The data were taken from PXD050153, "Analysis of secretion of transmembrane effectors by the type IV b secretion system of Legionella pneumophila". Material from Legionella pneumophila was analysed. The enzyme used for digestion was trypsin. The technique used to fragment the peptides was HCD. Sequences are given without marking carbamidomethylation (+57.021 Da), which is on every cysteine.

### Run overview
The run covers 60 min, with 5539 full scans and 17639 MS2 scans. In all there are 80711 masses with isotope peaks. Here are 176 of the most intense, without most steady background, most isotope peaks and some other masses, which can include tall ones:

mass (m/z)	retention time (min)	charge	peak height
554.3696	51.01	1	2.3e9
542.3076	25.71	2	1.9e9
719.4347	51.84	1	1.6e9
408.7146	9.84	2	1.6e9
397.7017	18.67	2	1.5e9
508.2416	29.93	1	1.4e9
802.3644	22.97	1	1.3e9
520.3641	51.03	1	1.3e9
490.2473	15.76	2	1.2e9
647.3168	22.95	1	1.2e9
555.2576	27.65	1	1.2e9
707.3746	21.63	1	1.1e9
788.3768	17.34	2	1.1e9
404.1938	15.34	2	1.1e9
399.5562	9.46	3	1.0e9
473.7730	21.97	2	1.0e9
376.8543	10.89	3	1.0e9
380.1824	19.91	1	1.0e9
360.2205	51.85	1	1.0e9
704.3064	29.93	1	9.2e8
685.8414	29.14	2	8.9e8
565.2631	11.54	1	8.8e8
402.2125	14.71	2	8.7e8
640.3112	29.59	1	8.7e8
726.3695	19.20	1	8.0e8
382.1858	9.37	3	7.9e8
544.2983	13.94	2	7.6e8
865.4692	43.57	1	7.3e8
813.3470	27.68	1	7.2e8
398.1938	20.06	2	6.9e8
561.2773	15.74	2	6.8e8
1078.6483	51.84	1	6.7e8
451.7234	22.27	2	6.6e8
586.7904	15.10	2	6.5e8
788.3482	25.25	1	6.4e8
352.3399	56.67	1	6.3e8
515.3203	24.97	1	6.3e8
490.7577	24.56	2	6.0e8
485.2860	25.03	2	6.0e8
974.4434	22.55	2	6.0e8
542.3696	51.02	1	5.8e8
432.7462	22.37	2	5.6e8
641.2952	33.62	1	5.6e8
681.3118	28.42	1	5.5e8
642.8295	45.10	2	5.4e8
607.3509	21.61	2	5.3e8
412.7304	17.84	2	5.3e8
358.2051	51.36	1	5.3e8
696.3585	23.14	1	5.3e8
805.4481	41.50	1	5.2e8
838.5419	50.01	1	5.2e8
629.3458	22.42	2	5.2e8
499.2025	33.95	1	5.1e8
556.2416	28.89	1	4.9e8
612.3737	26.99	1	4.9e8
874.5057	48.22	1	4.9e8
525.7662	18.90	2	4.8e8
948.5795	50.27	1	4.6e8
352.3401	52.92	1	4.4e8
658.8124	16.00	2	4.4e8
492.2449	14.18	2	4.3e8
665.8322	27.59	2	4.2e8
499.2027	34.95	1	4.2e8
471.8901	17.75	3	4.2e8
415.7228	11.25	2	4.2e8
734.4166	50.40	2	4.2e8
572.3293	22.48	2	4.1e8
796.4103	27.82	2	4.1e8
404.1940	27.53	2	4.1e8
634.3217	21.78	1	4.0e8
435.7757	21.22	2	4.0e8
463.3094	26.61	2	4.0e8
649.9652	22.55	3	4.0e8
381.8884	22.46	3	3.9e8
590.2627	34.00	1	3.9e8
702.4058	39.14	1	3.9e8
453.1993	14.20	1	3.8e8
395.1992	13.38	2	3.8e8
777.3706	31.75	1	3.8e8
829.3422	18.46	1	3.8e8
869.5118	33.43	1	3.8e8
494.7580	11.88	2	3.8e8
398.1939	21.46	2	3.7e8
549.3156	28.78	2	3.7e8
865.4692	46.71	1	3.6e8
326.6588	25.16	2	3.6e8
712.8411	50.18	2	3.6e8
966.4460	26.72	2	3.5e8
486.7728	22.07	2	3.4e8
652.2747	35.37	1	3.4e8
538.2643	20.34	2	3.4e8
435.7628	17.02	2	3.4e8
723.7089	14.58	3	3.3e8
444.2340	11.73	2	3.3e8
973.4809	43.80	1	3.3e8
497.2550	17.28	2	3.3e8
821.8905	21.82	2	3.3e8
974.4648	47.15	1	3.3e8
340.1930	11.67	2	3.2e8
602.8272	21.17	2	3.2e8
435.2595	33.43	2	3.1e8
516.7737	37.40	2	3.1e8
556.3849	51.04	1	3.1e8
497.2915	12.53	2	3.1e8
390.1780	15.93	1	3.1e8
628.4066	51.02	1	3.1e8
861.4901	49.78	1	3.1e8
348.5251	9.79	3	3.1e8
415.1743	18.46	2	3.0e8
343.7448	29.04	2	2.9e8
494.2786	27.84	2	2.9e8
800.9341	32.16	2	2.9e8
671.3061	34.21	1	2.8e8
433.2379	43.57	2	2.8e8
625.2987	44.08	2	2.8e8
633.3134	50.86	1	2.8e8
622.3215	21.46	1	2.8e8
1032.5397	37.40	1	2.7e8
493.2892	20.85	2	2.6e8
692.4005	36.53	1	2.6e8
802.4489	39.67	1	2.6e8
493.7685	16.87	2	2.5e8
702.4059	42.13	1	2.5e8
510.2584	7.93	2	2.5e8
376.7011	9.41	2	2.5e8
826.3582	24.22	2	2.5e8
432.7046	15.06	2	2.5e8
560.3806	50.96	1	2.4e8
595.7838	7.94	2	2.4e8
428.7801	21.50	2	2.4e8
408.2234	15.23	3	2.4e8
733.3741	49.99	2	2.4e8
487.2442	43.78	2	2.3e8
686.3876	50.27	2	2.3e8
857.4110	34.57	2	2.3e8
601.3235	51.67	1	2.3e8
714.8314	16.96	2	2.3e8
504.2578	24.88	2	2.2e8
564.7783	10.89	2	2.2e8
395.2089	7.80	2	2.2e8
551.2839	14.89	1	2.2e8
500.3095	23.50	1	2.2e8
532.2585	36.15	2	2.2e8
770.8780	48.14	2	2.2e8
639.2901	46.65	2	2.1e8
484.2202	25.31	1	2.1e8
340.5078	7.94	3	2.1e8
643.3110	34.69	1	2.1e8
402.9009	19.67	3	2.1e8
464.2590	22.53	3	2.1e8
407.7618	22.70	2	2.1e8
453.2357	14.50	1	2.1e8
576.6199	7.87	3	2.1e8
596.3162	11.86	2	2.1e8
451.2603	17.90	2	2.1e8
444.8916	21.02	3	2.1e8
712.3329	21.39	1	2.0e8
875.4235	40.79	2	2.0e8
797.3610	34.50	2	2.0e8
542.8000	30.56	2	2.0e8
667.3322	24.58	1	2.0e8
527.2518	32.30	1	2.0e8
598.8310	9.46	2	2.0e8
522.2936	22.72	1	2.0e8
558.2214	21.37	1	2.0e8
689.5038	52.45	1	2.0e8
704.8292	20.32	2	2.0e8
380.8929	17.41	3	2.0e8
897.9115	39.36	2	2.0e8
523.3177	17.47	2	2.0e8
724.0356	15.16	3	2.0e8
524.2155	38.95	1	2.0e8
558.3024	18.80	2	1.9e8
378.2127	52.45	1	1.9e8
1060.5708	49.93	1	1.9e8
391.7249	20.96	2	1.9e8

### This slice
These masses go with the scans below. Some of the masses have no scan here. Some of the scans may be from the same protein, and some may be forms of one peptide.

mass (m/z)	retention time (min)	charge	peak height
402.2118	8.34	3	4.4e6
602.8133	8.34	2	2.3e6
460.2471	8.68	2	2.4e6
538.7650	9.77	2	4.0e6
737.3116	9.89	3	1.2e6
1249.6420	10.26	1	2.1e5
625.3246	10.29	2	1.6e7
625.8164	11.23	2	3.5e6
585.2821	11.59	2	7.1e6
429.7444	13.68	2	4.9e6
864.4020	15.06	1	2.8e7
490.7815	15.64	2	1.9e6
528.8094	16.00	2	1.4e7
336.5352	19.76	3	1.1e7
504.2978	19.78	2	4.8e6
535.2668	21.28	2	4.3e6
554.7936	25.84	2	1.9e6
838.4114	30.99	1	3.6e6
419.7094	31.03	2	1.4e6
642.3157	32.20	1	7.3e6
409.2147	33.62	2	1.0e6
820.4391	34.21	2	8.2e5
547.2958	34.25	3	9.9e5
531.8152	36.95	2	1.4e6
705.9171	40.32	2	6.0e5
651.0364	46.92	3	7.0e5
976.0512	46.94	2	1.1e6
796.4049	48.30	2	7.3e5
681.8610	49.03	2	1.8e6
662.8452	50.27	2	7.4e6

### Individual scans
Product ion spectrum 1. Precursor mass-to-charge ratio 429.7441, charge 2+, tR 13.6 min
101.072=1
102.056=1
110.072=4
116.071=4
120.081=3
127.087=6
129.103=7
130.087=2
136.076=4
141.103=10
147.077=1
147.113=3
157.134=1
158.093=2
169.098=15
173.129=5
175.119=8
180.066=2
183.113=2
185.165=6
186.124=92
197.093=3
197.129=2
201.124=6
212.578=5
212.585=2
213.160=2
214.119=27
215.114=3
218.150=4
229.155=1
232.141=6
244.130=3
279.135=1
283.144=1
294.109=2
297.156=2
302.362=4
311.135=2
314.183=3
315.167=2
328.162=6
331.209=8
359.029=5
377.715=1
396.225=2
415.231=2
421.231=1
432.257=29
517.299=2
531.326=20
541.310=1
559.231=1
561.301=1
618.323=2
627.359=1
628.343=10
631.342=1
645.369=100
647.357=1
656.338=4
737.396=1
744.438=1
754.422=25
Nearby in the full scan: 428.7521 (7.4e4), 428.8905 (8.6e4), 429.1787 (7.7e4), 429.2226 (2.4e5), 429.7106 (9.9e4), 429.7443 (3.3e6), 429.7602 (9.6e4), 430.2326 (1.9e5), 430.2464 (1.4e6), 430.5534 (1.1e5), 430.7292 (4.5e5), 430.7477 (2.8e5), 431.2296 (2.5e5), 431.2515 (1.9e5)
Fragment annotation: 175.119: y1 | 232.141: y2 | 331.209: y3 | 432.257: y4 | 531.326: y5 | 645.369: y6 | 744.438: y7 | 214.119: b2 | 328.162: b3 | 158.093: y1-NH3 | 215.114: y2-NH3 | 314.183: y3-NH3 | 415.231: y4-NH3 | 627.359: y6-H2O | 628.343: y6-NH3 | 197.093: b2-NH3 | 311.135: b3-NH3 | 186.124: a2 | 421.231: parent-NH3 2+ | 173.129: internal VT-CO | 183.113: internal VT-H2O | 201.124: internal VT | 297.156: internal NVT-H2O | 315.167: internal NVT
Candidate peptides:
* NVNVTVGR | 99%
Protein: Type IV secretion protein IcmL (JBJ86_16275, A0AAN5PJM3)

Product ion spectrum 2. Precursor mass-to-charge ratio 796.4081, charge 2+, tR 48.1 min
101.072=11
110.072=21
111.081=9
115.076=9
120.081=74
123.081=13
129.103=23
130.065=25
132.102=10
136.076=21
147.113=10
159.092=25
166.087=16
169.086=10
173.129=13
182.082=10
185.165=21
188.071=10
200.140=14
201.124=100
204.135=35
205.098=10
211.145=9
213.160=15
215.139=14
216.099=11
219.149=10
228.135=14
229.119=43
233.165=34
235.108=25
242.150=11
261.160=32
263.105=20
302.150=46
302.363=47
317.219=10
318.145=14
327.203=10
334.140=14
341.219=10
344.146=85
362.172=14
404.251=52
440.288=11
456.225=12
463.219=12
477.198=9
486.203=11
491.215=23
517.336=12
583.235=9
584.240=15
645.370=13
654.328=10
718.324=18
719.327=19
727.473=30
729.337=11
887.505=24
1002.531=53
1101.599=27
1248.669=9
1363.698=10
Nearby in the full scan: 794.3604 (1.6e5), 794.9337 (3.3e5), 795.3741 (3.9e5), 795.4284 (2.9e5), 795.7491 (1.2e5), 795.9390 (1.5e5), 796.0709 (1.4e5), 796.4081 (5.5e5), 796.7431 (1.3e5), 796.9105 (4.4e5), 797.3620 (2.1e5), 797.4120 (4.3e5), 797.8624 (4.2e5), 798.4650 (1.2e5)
Fragment annotation: 147.113: y1 | 204.135: y2 | 317.219: y3 | 404.251: y4 | 517.336: y5 | 727.473: y7 | 887.505: y8 | 1002.531: y9 | 1101.599: y10 | 1248.669: y11 | 1363.698: y12 | 229.119: b2 | 344.146: b3 | 491.215: b4 | 129.103: y1-H2O | 201.124: a2 | 463.219: a4 | 211.145: internal PL | 235.108: internal DF-CO | 263.105: internal DF | 362.172: internal DFV | 477.198: internal DFVD | 486.203: internal DCPL | 120.081: immonium F
Candidate peptides:
* DIDFVDCPLISIGK | 99%
Protein: 2,3,4,5-tetrahydropyridine-2,6-carboxylate N-succinyltransferase (NCTC12000_02366, A0A378KF00)

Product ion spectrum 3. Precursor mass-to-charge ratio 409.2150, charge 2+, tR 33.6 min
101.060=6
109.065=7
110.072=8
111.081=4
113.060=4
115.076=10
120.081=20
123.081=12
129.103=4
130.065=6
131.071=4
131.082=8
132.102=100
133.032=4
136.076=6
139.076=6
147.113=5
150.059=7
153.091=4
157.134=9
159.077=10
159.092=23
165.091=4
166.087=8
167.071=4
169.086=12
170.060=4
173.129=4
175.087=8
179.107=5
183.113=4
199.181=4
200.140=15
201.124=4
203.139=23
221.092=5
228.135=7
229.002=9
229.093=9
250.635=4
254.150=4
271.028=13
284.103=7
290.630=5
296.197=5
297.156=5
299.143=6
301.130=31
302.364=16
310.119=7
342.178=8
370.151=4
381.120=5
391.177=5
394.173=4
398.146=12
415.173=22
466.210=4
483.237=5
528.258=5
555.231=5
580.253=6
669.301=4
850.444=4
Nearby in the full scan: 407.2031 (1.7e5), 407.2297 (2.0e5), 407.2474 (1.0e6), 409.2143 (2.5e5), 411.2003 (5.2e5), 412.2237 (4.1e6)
Fragment annotation: 132.102: y1 | 203.139: y2 | 301.130: b2 | 415.173: b3 | 528.258: b4 | 284.103: b2-NH3 | 398.146: b3-NH3 | 669.301: b6-NH3 | 342.178: internal NNI | 159.092: immonium W
Candidate peptides:
* WNNISAL | 95%
Protein: Type IVB secretion system protein DotA (dotA, A0AAN5SZI3)

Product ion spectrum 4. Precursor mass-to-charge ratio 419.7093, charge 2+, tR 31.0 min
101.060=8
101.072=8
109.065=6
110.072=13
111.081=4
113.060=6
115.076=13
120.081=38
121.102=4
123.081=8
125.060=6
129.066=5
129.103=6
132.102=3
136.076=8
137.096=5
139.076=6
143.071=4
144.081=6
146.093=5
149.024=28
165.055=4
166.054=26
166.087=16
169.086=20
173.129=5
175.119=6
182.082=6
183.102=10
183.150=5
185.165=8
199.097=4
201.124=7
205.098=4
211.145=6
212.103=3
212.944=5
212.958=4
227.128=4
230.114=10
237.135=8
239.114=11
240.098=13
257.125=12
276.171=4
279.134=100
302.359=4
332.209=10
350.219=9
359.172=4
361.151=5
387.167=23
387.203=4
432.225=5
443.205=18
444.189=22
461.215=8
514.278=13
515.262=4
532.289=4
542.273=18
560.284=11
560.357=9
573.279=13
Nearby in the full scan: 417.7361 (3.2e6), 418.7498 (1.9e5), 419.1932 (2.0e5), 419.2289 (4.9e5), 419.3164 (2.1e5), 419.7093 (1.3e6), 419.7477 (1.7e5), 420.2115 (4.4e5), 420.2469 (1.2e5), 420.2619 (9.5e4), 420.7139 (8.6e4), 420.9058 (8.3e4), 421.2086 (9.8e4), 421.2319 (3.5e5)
Fragment annotation: 182.082: y1 | 279.134: y2 | 257.125: b2 | 461.215: b4 | 560.284: b5 | 239.114: b2-H2O | 240.098: b2-NH3 | 387.167: b3-NH3 | 443.205: b4-H2O | 444.189: b4-NH3 | 542.273: b5-H2O | 101.072: a1 | 532.289: a5 | 205.098: internal FG | 432.225: internal QFGV | 120.081: immonium F | 136.076: immonium Y
Candidate peptides:
* QQFGVPY | 95%
Protein: Type IVB secretion system protein DotA (dotA, A0AAN5SZI3)

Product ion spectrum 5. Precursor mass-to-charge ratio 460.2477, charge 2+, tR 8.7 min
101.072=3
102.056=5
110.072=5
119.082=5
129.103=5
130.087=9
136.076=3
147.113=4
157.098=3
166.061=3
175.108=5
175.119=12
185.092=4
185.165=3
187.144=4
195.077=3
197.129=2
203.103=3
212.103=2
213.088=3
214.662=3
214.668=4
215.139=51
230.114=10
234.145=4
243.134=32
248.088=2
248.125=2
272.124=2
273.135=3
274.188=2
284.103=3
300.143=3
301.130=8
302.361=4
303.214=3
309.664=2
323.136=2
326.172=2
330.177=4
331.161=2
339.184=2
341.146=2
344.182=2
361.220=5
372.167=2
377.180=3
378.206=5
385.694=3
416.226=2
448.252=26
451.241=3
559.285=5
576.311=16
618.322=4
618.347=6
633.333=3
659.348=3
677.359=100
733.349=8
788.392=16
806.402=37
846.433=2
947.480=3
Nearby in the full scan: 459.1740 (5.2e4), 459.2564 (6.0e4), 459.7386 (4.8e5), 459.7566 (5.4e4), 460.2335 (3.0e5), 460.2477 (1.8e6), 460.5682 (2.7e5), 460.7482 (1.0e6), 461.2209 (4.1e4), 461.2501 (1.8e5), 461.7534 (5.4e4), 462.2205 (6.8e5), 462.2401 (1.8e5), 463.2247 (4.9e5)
Fragment annotation: 175.119: y1 | 274.188: y2 | 361.220: y3 | 448.252: y4 | 576.311: y5 | 677.359: y6 | 339.184: y6 2+ | 806.402: y7 | 243.134: b2 | 344.182: b3 | 559.285: y5-NH3 | 659.348: y6-H2O | 330.177: y6-H2O 2+ | 788.392: y7-H2O | 326.172: b3-H2O | 215.139: a2 | 451.241: parent-H2O 2+ | 212.103: internal TQ-H2O | 230.114: internal TQ | 101.072: immonium Q | 102.056: immonium E
Candidate peptides:
* IETQSSVR | 99%
Protein: Lpg0081 family Dot/Icm T4SS effector (JBJ86_11830, A0AAN5T1D1)

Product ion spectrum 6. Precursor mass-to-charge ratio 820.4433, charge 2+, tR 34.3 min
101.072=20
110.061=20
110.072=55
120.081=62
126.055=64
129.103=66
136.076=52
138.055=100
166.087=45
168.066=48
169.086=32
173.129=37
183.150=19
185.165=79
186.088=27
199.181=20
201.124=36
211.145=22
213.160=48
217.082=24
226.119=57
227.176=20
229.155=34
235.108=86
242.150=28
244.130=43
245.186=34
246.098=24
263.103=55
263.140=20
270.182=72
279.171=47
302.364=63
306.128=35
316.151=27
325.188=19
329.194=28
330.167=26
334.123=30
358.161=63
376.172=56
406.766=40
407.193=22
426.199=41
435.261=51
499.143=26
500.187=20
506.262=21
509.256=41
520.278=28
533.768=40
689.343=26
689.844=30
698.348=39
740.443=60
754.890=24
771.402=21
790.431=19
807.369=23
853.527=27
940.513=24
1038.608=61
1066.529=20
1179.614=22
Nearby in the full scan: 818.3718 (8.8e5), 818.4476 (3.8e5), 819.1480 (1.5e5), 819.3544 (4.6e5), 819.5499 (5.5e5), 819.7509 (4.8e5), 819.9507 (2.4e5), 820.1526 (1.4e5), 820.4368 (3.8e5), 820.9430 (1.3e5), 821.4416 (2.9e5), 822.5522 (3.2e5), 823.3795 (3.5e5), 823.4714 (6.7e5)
Fragment annotation: 245.186: y2 | 940.513: y9 | 244.130: b2 | 771.402: b7 | 1066.529: b10 | 533.768: b10 2+ | 1179.614: b11 | 698.348: b13 2+ | 754.890: b14 2+ | 227.176: y2-H2O | 226.119: b2-H2O | 689.343: b13-H2O 2+ | 101.072: immonium Q | 110.072: immonium H | 689.844: b13-H2O 2+ isotope
Candidate peptides:
* DKNTQLASAHISELL | 90%
Protein: DUF4381 domain-containing protein (JBJ86_04015, A0AAN5PHX7)

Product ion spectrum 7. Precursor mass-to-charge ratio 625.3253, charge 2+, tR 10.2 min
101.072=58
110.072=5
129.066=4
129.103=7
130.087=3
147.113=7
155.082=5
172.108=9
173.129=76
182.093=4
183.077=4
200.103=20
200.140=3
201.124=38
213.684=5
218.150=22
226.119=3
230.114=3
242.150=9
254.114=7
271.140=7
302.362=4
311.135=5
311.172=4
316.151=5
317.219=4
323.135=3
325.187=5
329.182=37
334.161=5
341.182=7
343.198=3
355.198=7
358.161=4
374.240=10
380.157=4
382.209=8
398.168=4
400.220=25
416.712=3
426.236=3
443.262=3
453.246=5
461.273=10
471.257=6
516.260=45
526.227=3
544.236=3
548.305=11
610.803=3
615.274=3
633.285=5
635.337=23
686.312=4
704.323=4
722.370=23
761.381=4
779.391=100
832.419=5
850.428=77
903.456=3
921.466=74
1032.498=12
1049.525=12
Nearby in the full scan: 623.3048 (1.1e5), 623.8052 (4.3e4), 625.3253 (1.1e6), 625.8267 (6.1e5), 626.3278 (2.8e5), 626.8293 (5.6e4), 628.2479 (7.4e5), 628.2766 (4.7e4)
Fragment annotation: 147.113: y1 | 218.150: y2 | 317.219: y3 | 374.240: y4 | 461.273: y5 | 548.305: y6 | 635.337: y7 | 722.370: y8 | 779.391: y9 | 850.428: y10 | 921.466: y11 | 1049.525: y12 | 201.124: b2 | 329.182: b3 | 400.220: b4 | 471.257: b5 | 1032.498: b12 | 129.103: y1-H2O | 130.087: y1-NH3 | 200.140: y2-H2O | 443.262: y5-H2O | 761.381: y9-H2O | 832.419: y10-H2O | 416.712: y10-H2O 2+ | 903.456: y11-H2O | 516.260: y12-H2O 2+ | 311.172: b3-H2O | 382.209: b4-H2O | 453.246: b5-H2O | 173.129: a2 | 129.066: internal AG | 172.108: internal QA-CO | 200.103: internal QA | 242.150: internal LQ | 271.140: internal QAA | 101.072: immonium Q
Candidate peptides:
* SLQAAGSSSSGVAK | 99%
Protein: Type IVB secretion system protein DotA (dotA, A0AAN5SZI3)

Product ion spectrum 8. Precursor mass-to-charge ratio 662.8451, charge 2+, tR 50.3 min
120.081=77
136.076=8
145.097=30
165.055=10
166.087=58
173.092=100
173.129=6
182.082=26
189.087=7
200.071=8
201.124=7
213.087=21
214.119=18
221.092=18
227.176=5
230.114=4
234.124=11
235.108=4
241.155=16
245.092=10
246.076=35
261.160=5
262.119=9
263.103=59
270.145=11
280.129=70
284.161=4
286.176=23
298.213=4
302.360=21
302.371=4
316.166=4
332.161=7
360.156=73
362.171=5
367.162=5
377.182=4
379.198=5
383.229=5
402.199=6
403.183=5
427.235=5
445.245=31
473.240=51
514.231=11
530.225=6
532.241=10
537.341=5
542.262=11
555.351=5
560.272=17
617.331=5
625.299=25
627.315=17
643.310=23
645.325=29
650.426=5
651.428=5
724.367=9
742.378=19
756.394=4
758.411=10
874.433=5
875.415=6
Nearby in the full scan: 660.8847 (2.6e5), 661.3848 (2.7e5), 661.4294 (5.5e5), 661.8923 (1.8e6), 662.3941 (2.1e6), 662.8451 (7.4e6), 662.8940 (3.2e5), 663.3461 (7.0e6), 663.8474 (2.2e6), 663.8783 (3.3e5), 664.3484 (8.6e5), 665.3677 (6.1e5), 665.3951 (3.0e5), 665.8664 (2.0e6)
Fragment annotation: 166.087: y1 | 280.129: y2 | 379.198: y3 | 173.092: b2 | 286.176: b3 | 383.229: b4 | 645.325: b6 | 758.411: b7 | 262.119: y2-H2O | 263.103: y2-NH3 | 362.171: y3-NH3 | 627.315: b6-H2O | 145.097: a2 | 617.331: a6 | 173.129: internal IS-CO | 189.087: internal ST | 201.124: internal IS | 213.087: internal PD | 214.119: internal VN | 261.160: internal FI | 360.156: internal PDF | 402.199: internal STVN | 473.240: internal IPDF | 560.272: internal PDFIS | 120.081: immonium F
Candidate peptides:
* TAIPDFISTVNF | 99%
Protein: Type IVB secretion system protein DotA (dotA, A0AAN5SZI3)

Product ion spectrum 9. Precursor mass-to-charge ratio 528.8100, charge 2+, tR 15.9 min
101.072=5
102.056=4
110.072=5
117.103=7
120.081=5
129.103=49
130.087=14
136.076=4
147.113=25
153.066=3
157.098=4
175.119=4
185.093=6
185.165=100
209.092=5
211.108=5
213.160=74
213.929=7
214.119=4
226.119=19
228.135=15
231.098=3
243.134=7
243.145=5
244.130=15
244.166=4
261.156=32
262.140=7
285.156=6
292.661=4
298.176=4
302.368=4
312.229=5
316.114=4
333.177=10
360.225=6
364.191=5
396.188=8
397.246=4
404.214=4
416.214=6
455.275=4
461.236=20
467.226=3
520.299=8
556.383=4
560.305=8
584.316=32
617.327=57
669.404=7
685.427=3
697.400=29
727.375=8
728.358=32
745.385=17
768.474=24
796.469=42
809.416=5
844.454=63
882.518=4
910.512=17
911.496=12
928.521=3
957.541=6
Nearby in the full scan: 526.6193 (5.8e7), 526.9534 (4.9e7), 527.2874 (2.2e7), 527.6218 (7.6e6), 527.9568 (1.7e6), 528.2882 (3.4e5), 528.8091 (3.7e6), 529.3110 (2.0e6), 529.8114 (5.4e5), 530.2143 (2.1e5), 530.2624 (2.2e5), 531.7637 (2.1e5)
Fragment annotation: 147.113: y1 | 262.140: y2 | 333.177: y3 | 404.214: y4 | 461.236: y5 | 560.305: y6 | 617.327: y7 | 745.385: y8 | 844.454: y9 | 957.541: y10 | 213.160: b2 | 312.229: b3 | 129.103: y1-H2O | 130.087: y1-NH3 | 244.130: y2-H2O | 727.375: y8-H2O | 728.358: y8-NH3 | 364.191: y8-H2O 2+ | 185.165: a2 | 520.299: parent-NH3 2+ | 157.098: internal GV | 214.119: internal GVG | 228.135: internal VQ | 285.156: internal VQG | 101.072: immonium Q
Candidate peptides:
* VIVQGVGAADK | 99%
Protein: Type IVB secretion system protein DotA (dotA, A0AAN5SZI3)

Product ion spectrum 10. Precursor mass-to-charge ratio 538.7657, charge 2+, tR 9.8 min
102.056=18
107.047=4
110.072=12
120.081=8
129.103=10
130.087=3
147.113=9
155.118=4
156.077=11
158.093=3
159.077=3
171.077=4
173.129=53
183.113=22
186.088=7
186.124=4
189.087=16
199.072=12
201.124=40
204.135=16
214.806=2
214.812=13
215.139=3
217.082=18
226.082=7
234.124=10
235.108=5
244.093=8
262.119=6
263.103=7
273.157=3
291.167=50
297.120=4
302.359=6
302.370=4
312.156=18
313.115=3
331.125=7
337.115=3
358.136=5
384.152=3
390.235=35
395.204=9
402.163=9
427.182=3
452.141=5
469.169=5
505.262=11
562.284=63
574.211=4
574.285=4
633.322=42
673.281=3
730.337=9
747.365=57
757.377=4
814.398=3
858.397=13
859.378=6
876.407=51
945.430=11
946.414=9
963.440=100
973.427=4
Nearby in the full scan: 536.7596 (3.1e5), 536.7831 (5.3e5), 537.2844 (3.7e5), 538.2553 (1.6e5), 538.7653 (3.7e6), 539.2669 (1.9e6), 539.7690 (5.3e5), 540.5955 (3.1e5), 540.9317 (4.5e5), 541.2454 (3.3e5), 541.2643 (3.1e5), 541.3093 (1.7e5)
Fragment annotation: 147.113: y1 | 204.135: y2 | 291.167: y3 | 390.235: y4 | 505.262: y5 | 562.284: y6 | 633.322: y7 | 747.365: y8 | 876.407: y9 | 963.440: y10 | 201.124: b2 | 129.103: y1-H2O | 130.087: y1-NH3 | 186.124: y2-H2O | 273.157: y3-H2O | 730.337: y8-NH3 | 858.397: y9-H2O | 859.378: y9-NH3 | 945.430: y10-H2O | 946.414: y10-NH3 | 183.113: b2-H2O | 312.156: b3-H2O | 427.182: b4-NH3 | 173.129: a2 | 158.093: internal NA-CO | 186.088: internal NA | 189.087: internal SE-CO | 199.072: internal SE-H2O | 217.082: internal SE | 226.082: internal EN-H2O | 244.093: internal EN | 313.115: internal SEN-H2O | 331.125: internal SEN | 358.136: internal NAGD | 402.163: internal SENA | 102.056: immonium E
Candidate peptides:
* ISENAGDVSGK | 99%
Protein: Type IVB secretion system protein DotA (dotA, A0AAN5SZI3)

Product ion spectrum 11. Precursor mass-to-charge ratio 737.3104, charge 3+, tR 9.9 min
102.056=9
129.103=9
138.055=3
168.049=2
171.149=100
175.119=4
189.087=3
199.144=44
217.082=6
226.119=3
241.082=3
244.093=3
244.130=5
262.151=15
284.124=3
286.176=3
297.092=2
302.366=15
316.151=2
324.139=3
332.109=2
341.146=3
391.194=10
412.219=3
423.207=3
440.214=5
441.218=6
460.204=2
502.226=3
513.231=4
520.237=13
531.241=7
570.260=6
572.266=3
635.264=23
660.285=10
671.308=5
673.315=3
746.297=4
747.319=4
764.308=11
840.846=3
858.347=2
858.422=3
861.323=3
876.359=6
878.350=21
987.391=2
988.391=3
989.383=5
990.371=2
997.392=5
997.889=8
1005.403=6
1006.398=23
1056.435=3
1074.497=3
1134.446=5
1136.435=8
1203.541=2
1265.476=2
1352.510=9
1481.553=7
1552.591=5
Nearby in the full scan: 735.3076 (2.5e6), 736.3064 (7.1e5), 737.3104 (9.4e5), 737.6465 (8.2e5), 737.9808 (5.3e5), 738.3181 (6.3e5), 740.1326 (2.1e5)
Fragment annotation: 175.119: y1 | 262.151: y2 | 391.194: y3 | 520.237: y4 | 635.264: y5 | 764.308: y6 | 878.350: y7 | 1136.435: y9 | 1265.476: y10 | 1352.510: y11 | 1481.553: y12 | 1552.591: y13 | 840.846: y14 2+ | 1006.398: y17 2+ | 199.144: b2 | 286.176: b3 | 858.422: b8 | 1074.497: b10 | 1203.541: b11 | 502.226: y4-H2O | 746.297: y6-H2O | 861.323: y7-NH3 | 989.383: y8-H2O | 990.371: y8-NH3 | 997.392: y17-H2O 2+ | 997.889: y17-NH3 2+ | 171.149: a2 | 189.087: internal SE-CO | 217.082: internal SE | 244.093: internal EN | 244.130: internal DK | 316.151: internal VSE | 332.109: internal SED | 460.204: internal SEDK | 102.056: immonium E
Candidate peptides:
* VVSEDKAESEEENEDEESR | 90%
Protein: Uncharacterized protein (JBJ86_02550, A0AAN5PFF7)

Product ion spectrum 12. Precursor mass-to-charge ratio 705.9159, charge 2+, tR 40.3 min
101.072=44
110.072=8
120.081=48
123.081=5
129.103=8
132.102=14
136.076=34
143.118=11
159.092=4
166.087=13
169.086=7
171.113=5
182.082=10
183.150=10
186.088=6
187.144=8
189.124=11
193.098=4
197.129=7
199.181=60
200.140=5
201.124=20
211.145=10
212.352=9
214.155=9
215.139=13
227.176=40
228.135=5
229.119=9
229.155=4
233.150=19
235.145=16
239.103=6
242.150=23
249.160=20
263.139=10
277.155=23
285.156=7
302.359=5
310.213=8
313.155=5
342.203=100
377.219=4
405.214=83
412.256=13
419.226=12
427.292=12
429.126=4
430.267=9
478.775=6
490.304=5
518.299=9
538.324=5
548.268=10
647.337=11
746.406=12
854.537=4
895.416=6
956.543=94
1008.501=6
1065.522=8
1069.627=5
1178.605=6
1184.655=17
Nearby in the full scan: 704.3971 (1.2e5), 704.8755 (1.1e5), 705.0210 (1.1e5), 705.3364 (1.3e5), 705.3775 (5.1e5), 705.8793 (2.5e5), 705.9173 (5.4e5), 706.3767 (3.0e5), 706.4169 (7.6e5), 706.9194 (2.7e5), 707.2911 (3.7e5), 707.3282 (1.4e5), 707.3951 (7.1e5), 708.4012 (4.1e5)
Fragment annotation: 419.226: y4 | 548.268: y5 | 647.337: y6 | 746.406: y7 | 956.543: y9 | 478.775: y9 2+ | 1069.627: y10 | 1184.655: y11 | 227.176: b2 | 342.203: b3 | 129.103: y1-H2O | 199.181: a2 | 310.213: internal PIV | 538.324: internal PIVVE | 101.072: immonium Q
Candidate peptides:
* LIDIPIVVESGQK | 99%
Protein: Lipoyl synthase (lipA, Q5ZXI6)

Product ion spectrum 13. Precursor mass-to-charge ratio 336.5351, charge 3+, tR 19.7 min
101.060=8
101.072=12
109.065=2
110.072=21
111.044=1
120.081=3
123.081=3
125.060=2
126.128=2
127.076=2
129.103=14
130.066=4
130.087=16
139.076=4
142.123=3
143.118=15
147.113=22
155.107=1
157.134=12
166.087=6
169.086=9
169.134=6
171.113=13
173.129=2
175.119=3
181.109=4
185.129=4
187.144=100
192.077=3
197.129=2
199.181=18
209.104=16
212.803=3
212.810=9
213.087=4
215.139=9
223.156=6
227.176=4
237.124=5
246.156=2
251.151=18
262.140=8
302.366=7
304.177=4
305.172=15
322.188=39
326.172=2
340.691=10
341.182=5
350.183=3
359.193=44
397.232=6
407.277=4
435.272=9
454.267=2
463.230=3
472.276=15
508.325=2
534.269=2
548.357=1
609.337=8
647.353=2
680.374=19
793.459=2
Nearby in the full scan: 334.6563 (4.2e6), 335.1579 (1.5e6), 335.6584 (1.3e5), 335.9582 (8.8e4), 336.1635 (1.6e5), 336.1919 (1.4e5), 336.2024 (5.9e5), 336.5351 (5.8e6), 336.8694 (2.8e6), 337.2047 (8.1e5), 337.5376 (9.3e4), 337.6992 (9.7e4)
Fragment annotation: 147.113: y1 | 262.140: y2 | 359.193: y3 | 472.276: y4 | 609.337: y5 | 305.172: y5 2+ | 680.374: y6 | 340.691: y6 2+ | 793.459: y7 | 397.232: y7 2+ | 215.139: b2 | 129.103: y1-H2O | 130.087: y1-NH3 | 341.182: y3-H2O | 454.267: y4-H2O | 197.129: b2-H2O | 187.144: a2 | 157.134: internal IA-CO | 181.109: internal AH-CO | 185.129: internal IA | 199.181: internal LI-CO | 209.104: internal AH | 213.087: internal PD | 223.156: internal HL-CO | 227.176: internal LI | 251.151: internal HL | 322.188: internal IAH | 326.172: internal LPD | 435.272: internal LIAH | 463.230: internal HLPD | 110.072: immonium H
Candidate peptides:
* TLIAHLPDK | 99%
Protein: Type IVB secretion system protein DotA (dotA, A0AAN5SZI3)

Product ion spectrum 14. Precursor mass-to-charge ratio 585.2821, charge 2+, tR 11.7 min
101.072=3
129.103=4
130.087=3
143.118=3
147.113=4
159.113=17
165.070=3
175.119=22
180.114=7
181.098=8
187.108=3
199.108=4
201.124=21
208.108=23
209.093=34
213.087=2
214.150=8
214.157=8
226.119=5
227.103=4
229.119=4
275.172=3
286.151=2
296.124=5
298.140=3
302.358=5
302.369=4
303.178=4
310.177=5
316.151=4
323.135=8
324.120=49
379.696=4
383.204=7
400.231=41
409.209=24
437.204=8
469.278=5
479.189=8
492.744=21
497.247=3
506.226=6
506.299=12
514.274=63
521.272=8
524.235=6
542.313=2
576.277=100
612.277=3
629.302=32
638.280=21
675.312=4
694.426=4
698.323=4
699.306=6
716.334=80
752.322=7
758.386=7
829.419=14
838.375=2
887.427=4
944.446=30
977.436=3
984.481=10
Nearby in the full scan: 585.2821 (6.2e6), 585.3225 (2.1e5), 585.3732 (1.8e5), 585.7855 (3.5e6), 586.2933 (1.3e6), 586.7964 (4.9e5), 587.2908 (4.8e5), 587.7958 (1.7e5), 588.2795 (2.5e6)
Fragment annotation: 175.119: y1 | 303.178: y2 | 400.231: y3 | 514.274: y4 | 629.302: y5 | 716.334: y6 | 829.419: y7 | 944.446: y8 | 226.119: b2 | 286.151: y2-NH3 | 383.204: y3-NH3 | 497.247: y4-NH3 | 612.277: y5-NH3 | 698.323: y6-H2O | 699.306: y6-NH3 | 208.108: b2-H2O | 209.093: b2-NH3 | 323.135: b3-H2O | 324.120: b3-NH3 | 437.204: b4-NH3 | 524.235: b5-NH3 | 638.280: b6-H2O | 752.322: b7-H2O | 977.436: b9-H2O | 101.072: a1 | 576.277: parent-H2O 2+ | 201.124: internal LS | 213.087: internal PD | 229.119: internal DL | 298.140: internal DLS-H2O | 316.151: internal DLS
Candidate peptides:
* QPDLSDNPQR | 99%
Protein: Type IVB secretion system protein DotA (dotA, A0AAN5SZI3)

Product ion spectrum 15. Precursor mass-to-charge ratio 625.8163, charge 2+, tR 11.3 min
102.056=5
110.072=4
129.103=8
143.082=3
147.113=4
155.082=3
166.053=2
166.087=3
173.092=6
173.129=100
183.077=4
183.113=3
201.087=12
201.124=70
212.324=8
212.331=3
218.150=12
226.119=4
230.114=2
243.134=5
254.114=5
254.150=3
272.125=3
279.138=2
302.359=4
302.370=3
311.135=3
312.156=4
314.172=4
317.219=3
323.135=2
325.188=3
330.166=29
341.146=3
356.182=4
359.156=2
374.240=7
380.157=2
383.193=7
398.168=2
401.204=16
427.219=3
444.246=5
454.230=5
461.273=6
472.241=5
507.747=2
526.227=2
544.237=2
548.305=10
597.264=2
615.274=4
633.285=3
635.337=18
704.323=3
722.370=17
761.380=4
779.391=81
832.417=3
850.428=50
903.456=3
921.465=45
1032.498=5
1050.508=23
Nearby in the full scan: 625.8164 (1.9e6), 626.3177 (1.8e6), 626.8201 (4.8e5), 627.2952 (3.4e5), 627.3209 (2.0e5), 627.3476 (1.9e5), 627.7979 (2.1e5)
Against scan 7, this peptide measures about 0.98 Da heavier. Recurring here: that scan's y4, y5, y6, y7, y8, y9, y10 and y11. Moved by the same mass: scan 7's b3 to 330.166, b4 to 401.204, b5 to 472.241, y12 to 1050.508.
Fragment annotation: 147.113: y1 | 218.150: y2 | 317.219: y3 | 374.240: y4 | 461.273: y5 | 548.305: y6 | 635.337: y7 | 722.370: y8 | 779.391: y9 | 850.428: y10 | 921.465: y11 | 1050.508: y12 | 201.124: b2 | 330.166: b3 | 401.204: b4 | 472.241: b5 | 129.103: y1-H2O | 444.246: y5-NH3 | 761.380: y9-H2O | 832.417: y10-H2O | 903.456: y11-H2O | 1032.498: y12-H2O | 183.113: b2-H2O | 312.156: b3-H2O | 383.193: b4-H2O | 454.230: b5-H2O | 173.129: a2 | 143.082: internal AA | 173.092: internal Q[+0.9840]A-CO | 201.087: internal Q[+0.9840]A | 243.134: internal LQ[+0.9840] | 272.125: internal Q[+0.9840]AA | 314.172: internal LQ[+0.9840]A
Candidate peptides:
* SLQ[+0.9840]AAGSSSSGVAK | 99%
Protein: Type IVB secretion system protein DotA (dotA, A0AAN5SZI3)

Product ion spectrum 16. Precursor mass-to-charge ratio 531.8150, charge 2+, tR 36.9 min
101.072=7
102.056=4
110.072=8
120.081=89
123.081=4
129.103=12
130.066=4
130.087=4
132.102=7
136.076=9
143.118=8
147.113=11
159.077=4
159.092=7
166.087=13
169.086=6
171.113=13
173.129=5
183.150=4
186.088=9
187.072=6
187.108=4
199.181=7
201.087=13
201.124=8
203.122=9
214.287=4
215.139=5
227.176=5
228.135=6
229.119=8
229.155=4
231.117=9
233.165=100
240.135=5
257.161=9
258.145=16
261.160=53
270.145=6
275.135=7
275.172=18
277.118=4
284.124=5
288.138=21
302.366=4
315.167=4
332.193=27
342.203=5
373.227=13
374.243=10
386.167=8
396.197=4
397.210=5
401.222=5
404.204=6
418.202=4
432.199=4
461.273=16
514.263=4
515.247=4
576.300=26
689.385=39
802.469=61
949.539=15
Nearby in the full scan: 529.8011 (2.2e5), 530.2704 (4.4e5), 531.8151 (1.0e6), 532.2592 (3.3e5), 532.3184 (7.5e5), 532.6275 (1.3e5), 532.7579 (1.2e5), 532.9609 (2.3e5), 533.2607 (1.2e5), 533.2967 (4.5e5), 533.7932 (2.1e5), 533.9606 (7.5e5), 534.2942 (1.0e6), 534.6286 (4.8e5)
Fragment annotation: 147.113: y1 | 275.172: y2 | 461.273: y4 | 576.300: y5 | 802.469: y7 | 949.539: y8 | 261.160: b2 | 374.243: b3 | 689.385: b6 | 129.103: y1-H2O | 130.087: y1-NH3 | 257.161: y2-H2O | 258.145: y2-NH3 | 233.165: a2 | 187.108: internal SV | 199.181: internal LL-CO | 201.124: internal LD-CO | 227.176: internal LL | 228.135: internal VQ | 229.119: internal LD | 315.167: internal SVQ | 342.203: internal LLD | 101.072: immonium Q | 120.081: immonium F
Candidate peptides:
* LFLLDSVQK | 99%
Protein: Lpg0081 family Dot/Icm T4SS effector (JBJ86_11830, A0AAN5T1D1)

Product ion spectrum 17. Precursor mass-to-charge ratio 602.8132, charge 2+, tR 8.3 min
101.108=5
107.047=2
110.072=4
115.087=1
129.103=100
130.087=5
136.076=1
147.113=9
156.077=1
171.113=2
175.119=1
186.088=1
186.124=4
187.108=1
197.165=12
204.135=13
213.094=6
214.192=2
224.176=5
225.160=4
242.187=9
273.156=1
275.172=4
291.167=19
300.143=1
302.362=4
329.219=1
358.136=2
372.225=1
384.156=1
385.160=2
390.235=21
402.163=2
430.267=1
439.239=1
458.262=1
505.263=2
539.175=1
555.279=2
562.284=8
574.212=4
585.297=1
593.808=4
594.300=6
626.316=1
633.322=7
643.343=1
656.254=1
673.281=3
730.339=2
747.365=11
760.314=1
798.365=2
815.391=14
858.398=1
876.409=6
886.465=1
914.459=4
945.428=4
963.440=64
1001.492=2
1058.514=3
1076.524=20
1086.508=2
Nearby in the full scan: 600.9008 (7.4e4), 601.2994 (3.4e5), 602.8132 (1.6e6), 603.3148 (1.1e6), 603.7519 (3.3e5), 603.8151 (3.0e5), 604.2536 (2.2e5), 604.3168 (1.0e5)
Compared with scan 10, the neutral mass is about 128.10 Da heavier. Recurring here: scan 10's y3, y4, y5, y6, y7, y8, y9 and y10. Shifted by that mass: scan 10's b2 to 329.219 (b3 here).
Fragment annotation: 147.113: y1 | 204.135: y2 | 291.167: y3 | 390.235: y4 | 505.263: y5 | 562.284: y6 | 633.322: y7 | 747.365: y8 | 876.409: y9 | 963.440: y10 | 1076.524: y11 | 242.187: b2 | 329.219: b3 | 458.262: b4 | 643.343: b6 | 815.391: b8 | 914.459: b9 | 1001.492: b10 | 1058.514: b11 | 129.103: y1-H2O | 130.087: y1-NH3 | 186.124: y2-H2O | 187.108: y2-NH3 | 273.156: y3-H2O | 372.225: y4-H2O | 730.339: y8-NH3 | 858.398: y9-H2O | 945.428: y10-H2O | 224.176: b2-H2O | 225.160: b2-NH3 | 555.279: b5-NH3 | 626.316: b6-NH3 | 798.365: b8-NH3 | 101.108: a1 | 214.192: a2 | 430.267: a4 | 886.465: a9 | 593.808: parent-H2O 2+ | 594.300: parent-NH3 2+ | 186.088: internal NA | 358.136: internal NAGD | 402.163: internal SENA
Candidate peptides:
* KISENAGDVSGK | 99%
Protein: Type IVB secretion system protein DotA (dotA, A0AAN5SZI3)

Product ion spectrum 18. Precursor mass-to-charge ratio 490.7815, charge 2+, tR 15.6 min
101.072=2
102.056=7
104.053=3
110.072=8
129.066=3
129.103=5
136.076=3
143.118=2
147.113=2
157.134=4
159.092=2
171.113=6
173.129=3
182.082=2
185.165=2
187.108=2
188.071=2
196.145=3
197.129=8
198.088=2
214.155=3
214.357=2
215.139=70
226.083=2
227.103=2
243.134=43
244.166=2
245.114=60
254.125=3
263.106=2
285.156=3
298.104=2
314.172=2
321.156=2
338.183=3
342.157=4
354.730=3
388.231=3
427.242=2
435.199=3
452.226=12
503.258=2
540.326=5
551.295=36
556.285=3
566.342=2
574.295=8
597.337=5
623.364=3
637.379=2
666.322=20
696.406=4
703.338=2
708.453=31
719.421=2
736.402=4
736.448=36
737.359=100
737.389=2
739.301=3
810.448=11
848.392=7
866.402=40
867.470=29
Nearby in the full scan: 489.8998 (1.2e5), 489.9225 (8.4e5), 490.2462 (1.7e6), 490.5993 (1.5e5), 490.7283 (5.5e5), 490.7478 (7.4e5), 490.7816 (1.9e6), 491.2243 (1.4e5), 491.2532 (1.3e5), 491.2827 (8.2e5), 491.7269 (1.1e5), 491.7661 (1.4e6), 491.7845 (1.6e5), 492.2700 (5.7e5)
Fragment annotation: 245.114: y2 | 597.337: y5 | 696.406: y6 | 810.448: y7 | 867.470: y8 | 171.113: b2 | 285.156: b3 | 540.326: b5 | 637.379: b6 | 736.448: b7 | 227.103: y2-H2O | 719.421: b7-NH3 | 143.118: a2 | 708.453: a7 | 427.242: internal GNVR | 102.056: immonium E
Candidate peptides:
* IGNVRPVPE | 99%
Protein: 2,3,4,5-tetrahydropyridine-2,6-carboxylate N-succinyltransferase (NCTC12000_02366, A0A378KF00)

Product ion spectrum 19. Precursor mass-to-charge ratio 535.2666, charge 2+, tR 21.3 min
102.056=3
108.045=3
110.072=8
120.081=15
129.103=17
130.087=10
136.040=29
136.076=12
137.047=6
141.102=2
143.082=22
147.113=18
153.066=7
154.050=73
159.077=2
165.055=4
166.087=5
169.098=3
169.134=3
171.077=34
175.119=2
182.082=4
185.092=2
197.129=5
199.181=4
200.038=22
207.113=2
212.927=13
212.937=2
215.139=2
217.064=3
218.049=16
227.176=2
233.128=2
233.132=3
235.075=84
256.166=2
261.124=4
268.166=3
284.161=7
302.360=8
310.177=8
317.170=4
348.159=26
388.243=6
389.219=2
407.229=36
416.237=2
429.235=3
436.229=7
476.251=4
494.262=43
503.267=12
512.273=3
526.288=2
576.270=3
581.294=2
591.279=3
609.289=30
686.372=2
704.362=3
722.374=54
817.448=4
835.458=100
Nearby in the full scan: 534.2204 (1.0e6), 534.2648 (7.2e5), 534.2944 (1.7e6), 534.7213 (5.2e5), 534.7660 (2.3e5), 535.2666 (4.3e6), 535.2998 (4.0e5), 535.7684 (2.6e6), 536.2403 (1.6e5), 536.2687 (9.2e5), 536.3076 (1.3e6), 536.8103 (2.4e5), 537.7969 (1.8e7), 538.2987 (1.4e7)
Fragment annotation: 147.113: y1 | 310.177: y2 | 407.229: y3 | 494.262: y4 | 609.289: y5 | 722.374: y6 | 835.458: y7 | 235.075: b2 | 348.159: b3 | 576.270: b5 | 129.103: y1-H2O | 130.087: y1-NH3 | 389.219: y3-H2O | 476.251: y4-H2O | 591.279: y5-H2O | 704.362: y6-H2O | 817.448: y7-H2O | 171.077: b2-CH4SO | 217.064: b2-H2O | 284.161: b3-CH4SO | 512.273: b5-CH4SO | 503.267: parent-CH4SO 2+ | 185.092: internal SP | 199.181: internal LL-CO | 227.176: internal LL | 233.128: internal PY-CO | 261.124: internal PY | 429.235: internal LLDS | 136.076: immonium Y
Candidate peptides:
* SM[+15.9949]LLDSPYK | 99%
Protein: DUF4381 domain-containing protein (JBJ86_04015, A0AAN5PHX7)

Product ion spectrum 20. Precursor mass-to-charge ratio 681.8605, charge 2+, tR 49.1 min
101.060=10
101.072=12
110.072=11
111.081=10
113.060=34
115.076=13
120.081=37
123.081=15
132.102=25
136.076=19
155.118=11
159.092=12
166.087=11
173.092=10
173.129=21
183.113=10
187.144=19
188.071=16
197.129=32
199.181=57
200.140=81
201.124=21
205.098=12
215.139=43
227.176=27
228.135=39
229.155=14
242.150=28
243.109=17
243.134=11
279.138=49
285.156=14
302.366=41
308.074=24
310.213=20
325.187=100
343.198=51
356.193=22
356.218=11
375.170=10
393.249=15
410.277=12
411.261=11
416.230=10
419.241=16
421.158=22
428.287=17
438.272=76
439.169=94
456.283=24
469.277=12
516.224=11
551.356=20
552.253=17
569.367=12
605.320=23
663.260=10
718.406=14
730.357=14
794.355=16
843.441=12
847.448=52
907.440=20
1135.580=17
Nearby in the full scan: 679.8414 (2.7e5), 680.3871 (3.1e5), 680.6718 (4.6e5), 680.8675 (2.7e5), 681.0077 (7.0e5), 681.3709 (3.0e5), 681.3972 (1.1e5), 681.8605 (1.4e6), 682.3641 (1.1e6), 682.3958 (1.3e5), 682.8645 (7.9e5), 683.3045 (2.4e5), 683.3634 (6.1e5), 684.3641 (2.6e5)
Fragment annotation: 132.102: y1 | 279.138: y2 | 439.169: y3 | 552.253: y4 | 794.355: y7 | 907.440: y8 | 242.150: b3 | 343.198: b4 | 456.283: b5 | 569.367: b6 | 215.139: y2-CH4SO | 375.170: y3-CH4SO | 421.158: y3-H2O | 730.357: y7-CH4SO | 843.441: y8-CH4SO | 325.187: b4-H2O | 438.272: b5-H2O | 551.356: b6-H2O | 101.072: a2 | 428.287: a5 | 228.135: internal LGG | 243.109: internal GGQ | 356.193: internal LGGQ
Candidate peptides:
* GALTILGGQICM[+15.9949]L | 99%
Protein: Type IVB secretion system protein DotA (dotA, A0AAN5SZI3)

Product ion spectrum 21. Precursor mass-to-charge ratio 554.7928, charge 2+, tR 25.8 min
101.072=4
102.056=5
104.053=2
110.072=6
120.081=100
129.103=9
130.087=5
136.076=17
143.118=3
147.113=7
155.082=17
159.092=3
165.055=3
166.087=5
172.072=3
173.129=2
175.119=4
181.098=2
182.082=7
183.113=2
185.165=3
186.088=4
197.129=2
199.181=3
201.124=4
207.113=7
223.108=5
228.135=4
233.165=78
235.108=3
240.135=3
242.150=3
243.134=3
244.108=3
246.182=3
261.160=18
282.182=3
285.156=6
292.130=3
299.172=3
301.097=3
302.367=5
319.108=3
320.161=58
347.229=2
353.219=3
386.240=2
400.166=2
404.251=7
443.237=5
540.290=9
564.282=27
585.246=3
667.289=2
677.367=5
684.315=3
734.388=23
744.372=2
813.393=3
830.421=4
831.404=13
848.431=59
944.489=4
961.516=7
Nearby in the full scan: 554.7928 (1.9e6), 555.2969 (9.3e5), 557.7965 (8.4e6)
Fragment annotation: 147.113: y1 | 246.182: y2 | 347.229: y3 | 404.251: y4 | 564.282: y5 | 677.367: y6 | 734.388: y7 | 848.431: y8 | 961.516: y9 | 261.160: b2 | 129.103: y1-H2O | 130.087: y1-NH3 | 386.240: y4-H2O | 830.421: y8-H2O | 831.404: y8-NH3 | 944.489: y9-NH3 | 233.165: a2 | 172.072: internal NG | 173.129: internal TV-CO | 183.113: internal TV-H2O | 201.124: internal TV | 228.135: internal LN | 285.156: internal LNG | 301.097: internal CGT-H2O | 319.108: internal CGT | 120.081: immonium F
Candidate peptides:
* FLNGICGTVK | 90%
Protein: Type IVB secretion system protein DotA (dotA, A0AAN5SZI3)

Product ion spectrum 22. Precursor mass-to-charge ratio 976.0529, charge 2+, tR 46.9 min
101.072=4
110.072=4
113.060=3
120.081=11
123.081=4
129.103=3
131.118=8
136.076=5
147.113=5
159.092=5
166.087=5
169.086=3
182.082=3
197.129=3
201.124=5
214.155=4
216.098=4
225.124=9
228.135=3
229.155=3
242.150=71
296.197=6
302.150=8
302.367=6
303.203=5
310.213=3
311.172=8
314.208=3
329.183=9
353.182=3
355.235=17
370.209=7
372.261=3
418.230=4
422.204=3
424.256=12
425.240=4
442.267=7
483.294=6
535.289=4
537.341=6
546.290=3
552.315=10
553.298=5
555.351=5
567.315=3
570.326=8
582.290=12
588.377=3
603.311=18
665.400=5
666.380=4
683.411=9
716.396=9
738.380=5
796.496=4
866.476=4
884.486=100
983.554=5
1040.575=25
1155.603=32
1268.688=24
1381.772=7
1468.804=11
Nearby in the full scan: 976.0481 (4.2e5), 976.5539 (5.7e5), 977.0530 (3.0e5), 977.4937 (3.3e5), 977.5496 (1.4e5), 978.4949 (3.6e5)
Fragment annotation: 147.113: y1 | 303.203: y3 | 418.230: y4 | 546.290: y5 | 603.311: y6 | 716.396: y7 | 884.486: y9 | 983.554: y10 | 1040.575: y11 | 1155.603: y12 | 1268.688: y13 | 1381.772: y14 | 1468.804: y15 | 242.150: b2 | 355.235: b3 | 483.294: b4 | 570.326: b5 | 683.411: b6 | 796.496: b7 | 129.103: y1-H2O | 229.155: y2-NH3 | 866.476: y9-H2O | 225.124: b2-NH3 | 552.315: b5-H2O | 553.298: b5-NH3 | 665.400: b6-H2O | 666.380: b6-NH3 | 214.155: a2 | 197.129: internal VP | 201.124: internal SL | 216.098: internal QS | 296.197: internal SLI-H2O | 311.172: internal IQS-H2O | 314.208: internal SLI | 329.183: internal IQS | 370.209: internal QIQ | 442.267: internal IQSL | 582.290: internal PALGQD | 101.072: immonium Q
Candidate peptides:
* IQIQSLIDGVPALGQDGVK | 99%
Protein: Type IVB secretion system protein DotA (dotA, A0AAN5SZI3)

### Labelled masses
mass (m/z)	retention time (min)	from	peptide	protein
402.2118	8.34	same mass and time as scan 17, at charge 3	KISENAGDVSGK	dotA
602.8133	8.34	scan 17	KISENAGDVSGK	dotA
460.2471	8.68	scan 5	IETQSSVR	Lpg0081 family Dot/Icm T4SS effector (A0AAN5T1D1)
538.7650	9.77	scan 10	ISENAGDVSGK	dotA
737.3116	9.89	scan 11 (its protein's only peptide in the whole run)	VVSEDKAESEEENEDEESR	Uncharacterized protein (A0AAN5PFF7) (rests on one peptide)
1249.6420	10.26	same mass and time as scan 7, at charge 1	SLQAAGSSSSGVAK	dotA
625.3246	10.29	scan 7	SLQAAGSSSSGVAK	dotA
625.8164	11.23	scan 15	SLQ[+0.9840]AAGSSSSGVAK	dotA
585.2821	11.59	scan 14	QPDLSDNPQR	dotA
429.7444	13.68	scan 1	NVNVTVGR	Type IV secretion protein IcmL (A0AAN5PJM3)
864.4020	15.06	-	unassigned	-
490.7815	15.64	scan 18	IGNVRPVPE	2,3,4,5-tetrahydropyridine-2,6-carboxylate N-succinyltransferase (A0A378KF00)
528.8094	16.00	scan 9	VIVQGVGAADK	dotA
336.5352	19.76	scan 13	TLIAHLPDK	dotA
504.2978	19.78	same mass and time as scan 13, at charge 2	TLIAHLPDK	dotA
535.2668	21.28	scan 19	SM[+15.9949]LLDSPYK	DUF4381 domain-containing protein (A0AAN5PHX7)
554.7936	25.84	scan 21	FLNGICGTVK	dotA
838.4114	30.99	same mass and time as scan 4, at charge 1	QQFGVPY	dotA
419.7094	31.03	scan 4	QQFGVPY	dotA
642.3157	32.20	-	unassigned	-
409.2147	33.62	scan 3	WNNISAL	dotA
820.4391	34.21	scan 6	DKNTQLASAHISELL	DUF4381 domain-containing protein (A0AAN5PHX7)
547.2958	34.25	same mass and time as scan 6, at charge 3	DKNTQLASAHISELL	DUF4381 domain-containing protein (A0AAN5PHX7)
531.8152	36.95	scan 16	LFLLDSVQK	Lpg0081 family Dot/Icm T4SS effector (A0AAN5T1D1)
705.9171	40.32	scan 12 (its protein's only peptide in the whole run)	LIDIPIVVESGQK	lipA (rests on one peptide)
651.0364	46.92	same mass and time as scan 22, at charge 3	IQIQSLIDGVPALGQDGVK	dotA
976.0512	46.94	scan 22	IQIQSLIDGVPALGQDGVK	dotA
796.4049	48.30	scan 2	DIDFVDCPLISIGK	2,3,4,5-tetrahydropyridine-2,6-carboxylate N-succinyltransferase (A0A378KF00)
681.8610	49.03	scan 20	GALTILGGQICM[+15.9949]L	dotA
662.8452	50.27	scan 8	TAIPDFISTVNF	dotA

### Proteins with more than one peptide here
- Scans 2 and 18: 2 peptides of 2,3,4,5-tetrahydropyridine-2,6-carboxylate N-succinyltransferase (NCTC12000_02366, A0A378KF00). These scans cover residues 150-163 and 231-239 of its 239 residues.
- Scans 3, 4, 7, 8, 9, 10, 13, 14, 15, 17, 20, 21 and 22: 12 peptides of Type IVB secretion system protein DotA (dotA, A0AAN5SZI3). These scans cover residues 131-141, 166-192, 228-239, 274-290, 376-382, 528-556, 931-939 and 1001-1012 of its 1048 residues.
- Scans 5 and 16: 2 peptides of Lpg0081 family Dot/Icm T4SS effector (JBJ86_11830, A0AAN5T1D1). These scans cover residues 44-51 and 168-176 of its 441 residues.
- Scans 6 and 19: 2 peptides of DUF4381 domain-containing protein (JBJ86_04015, A0AAN5PHX7). These scans cover residues 73-87 and 126-134 of its 161 residues.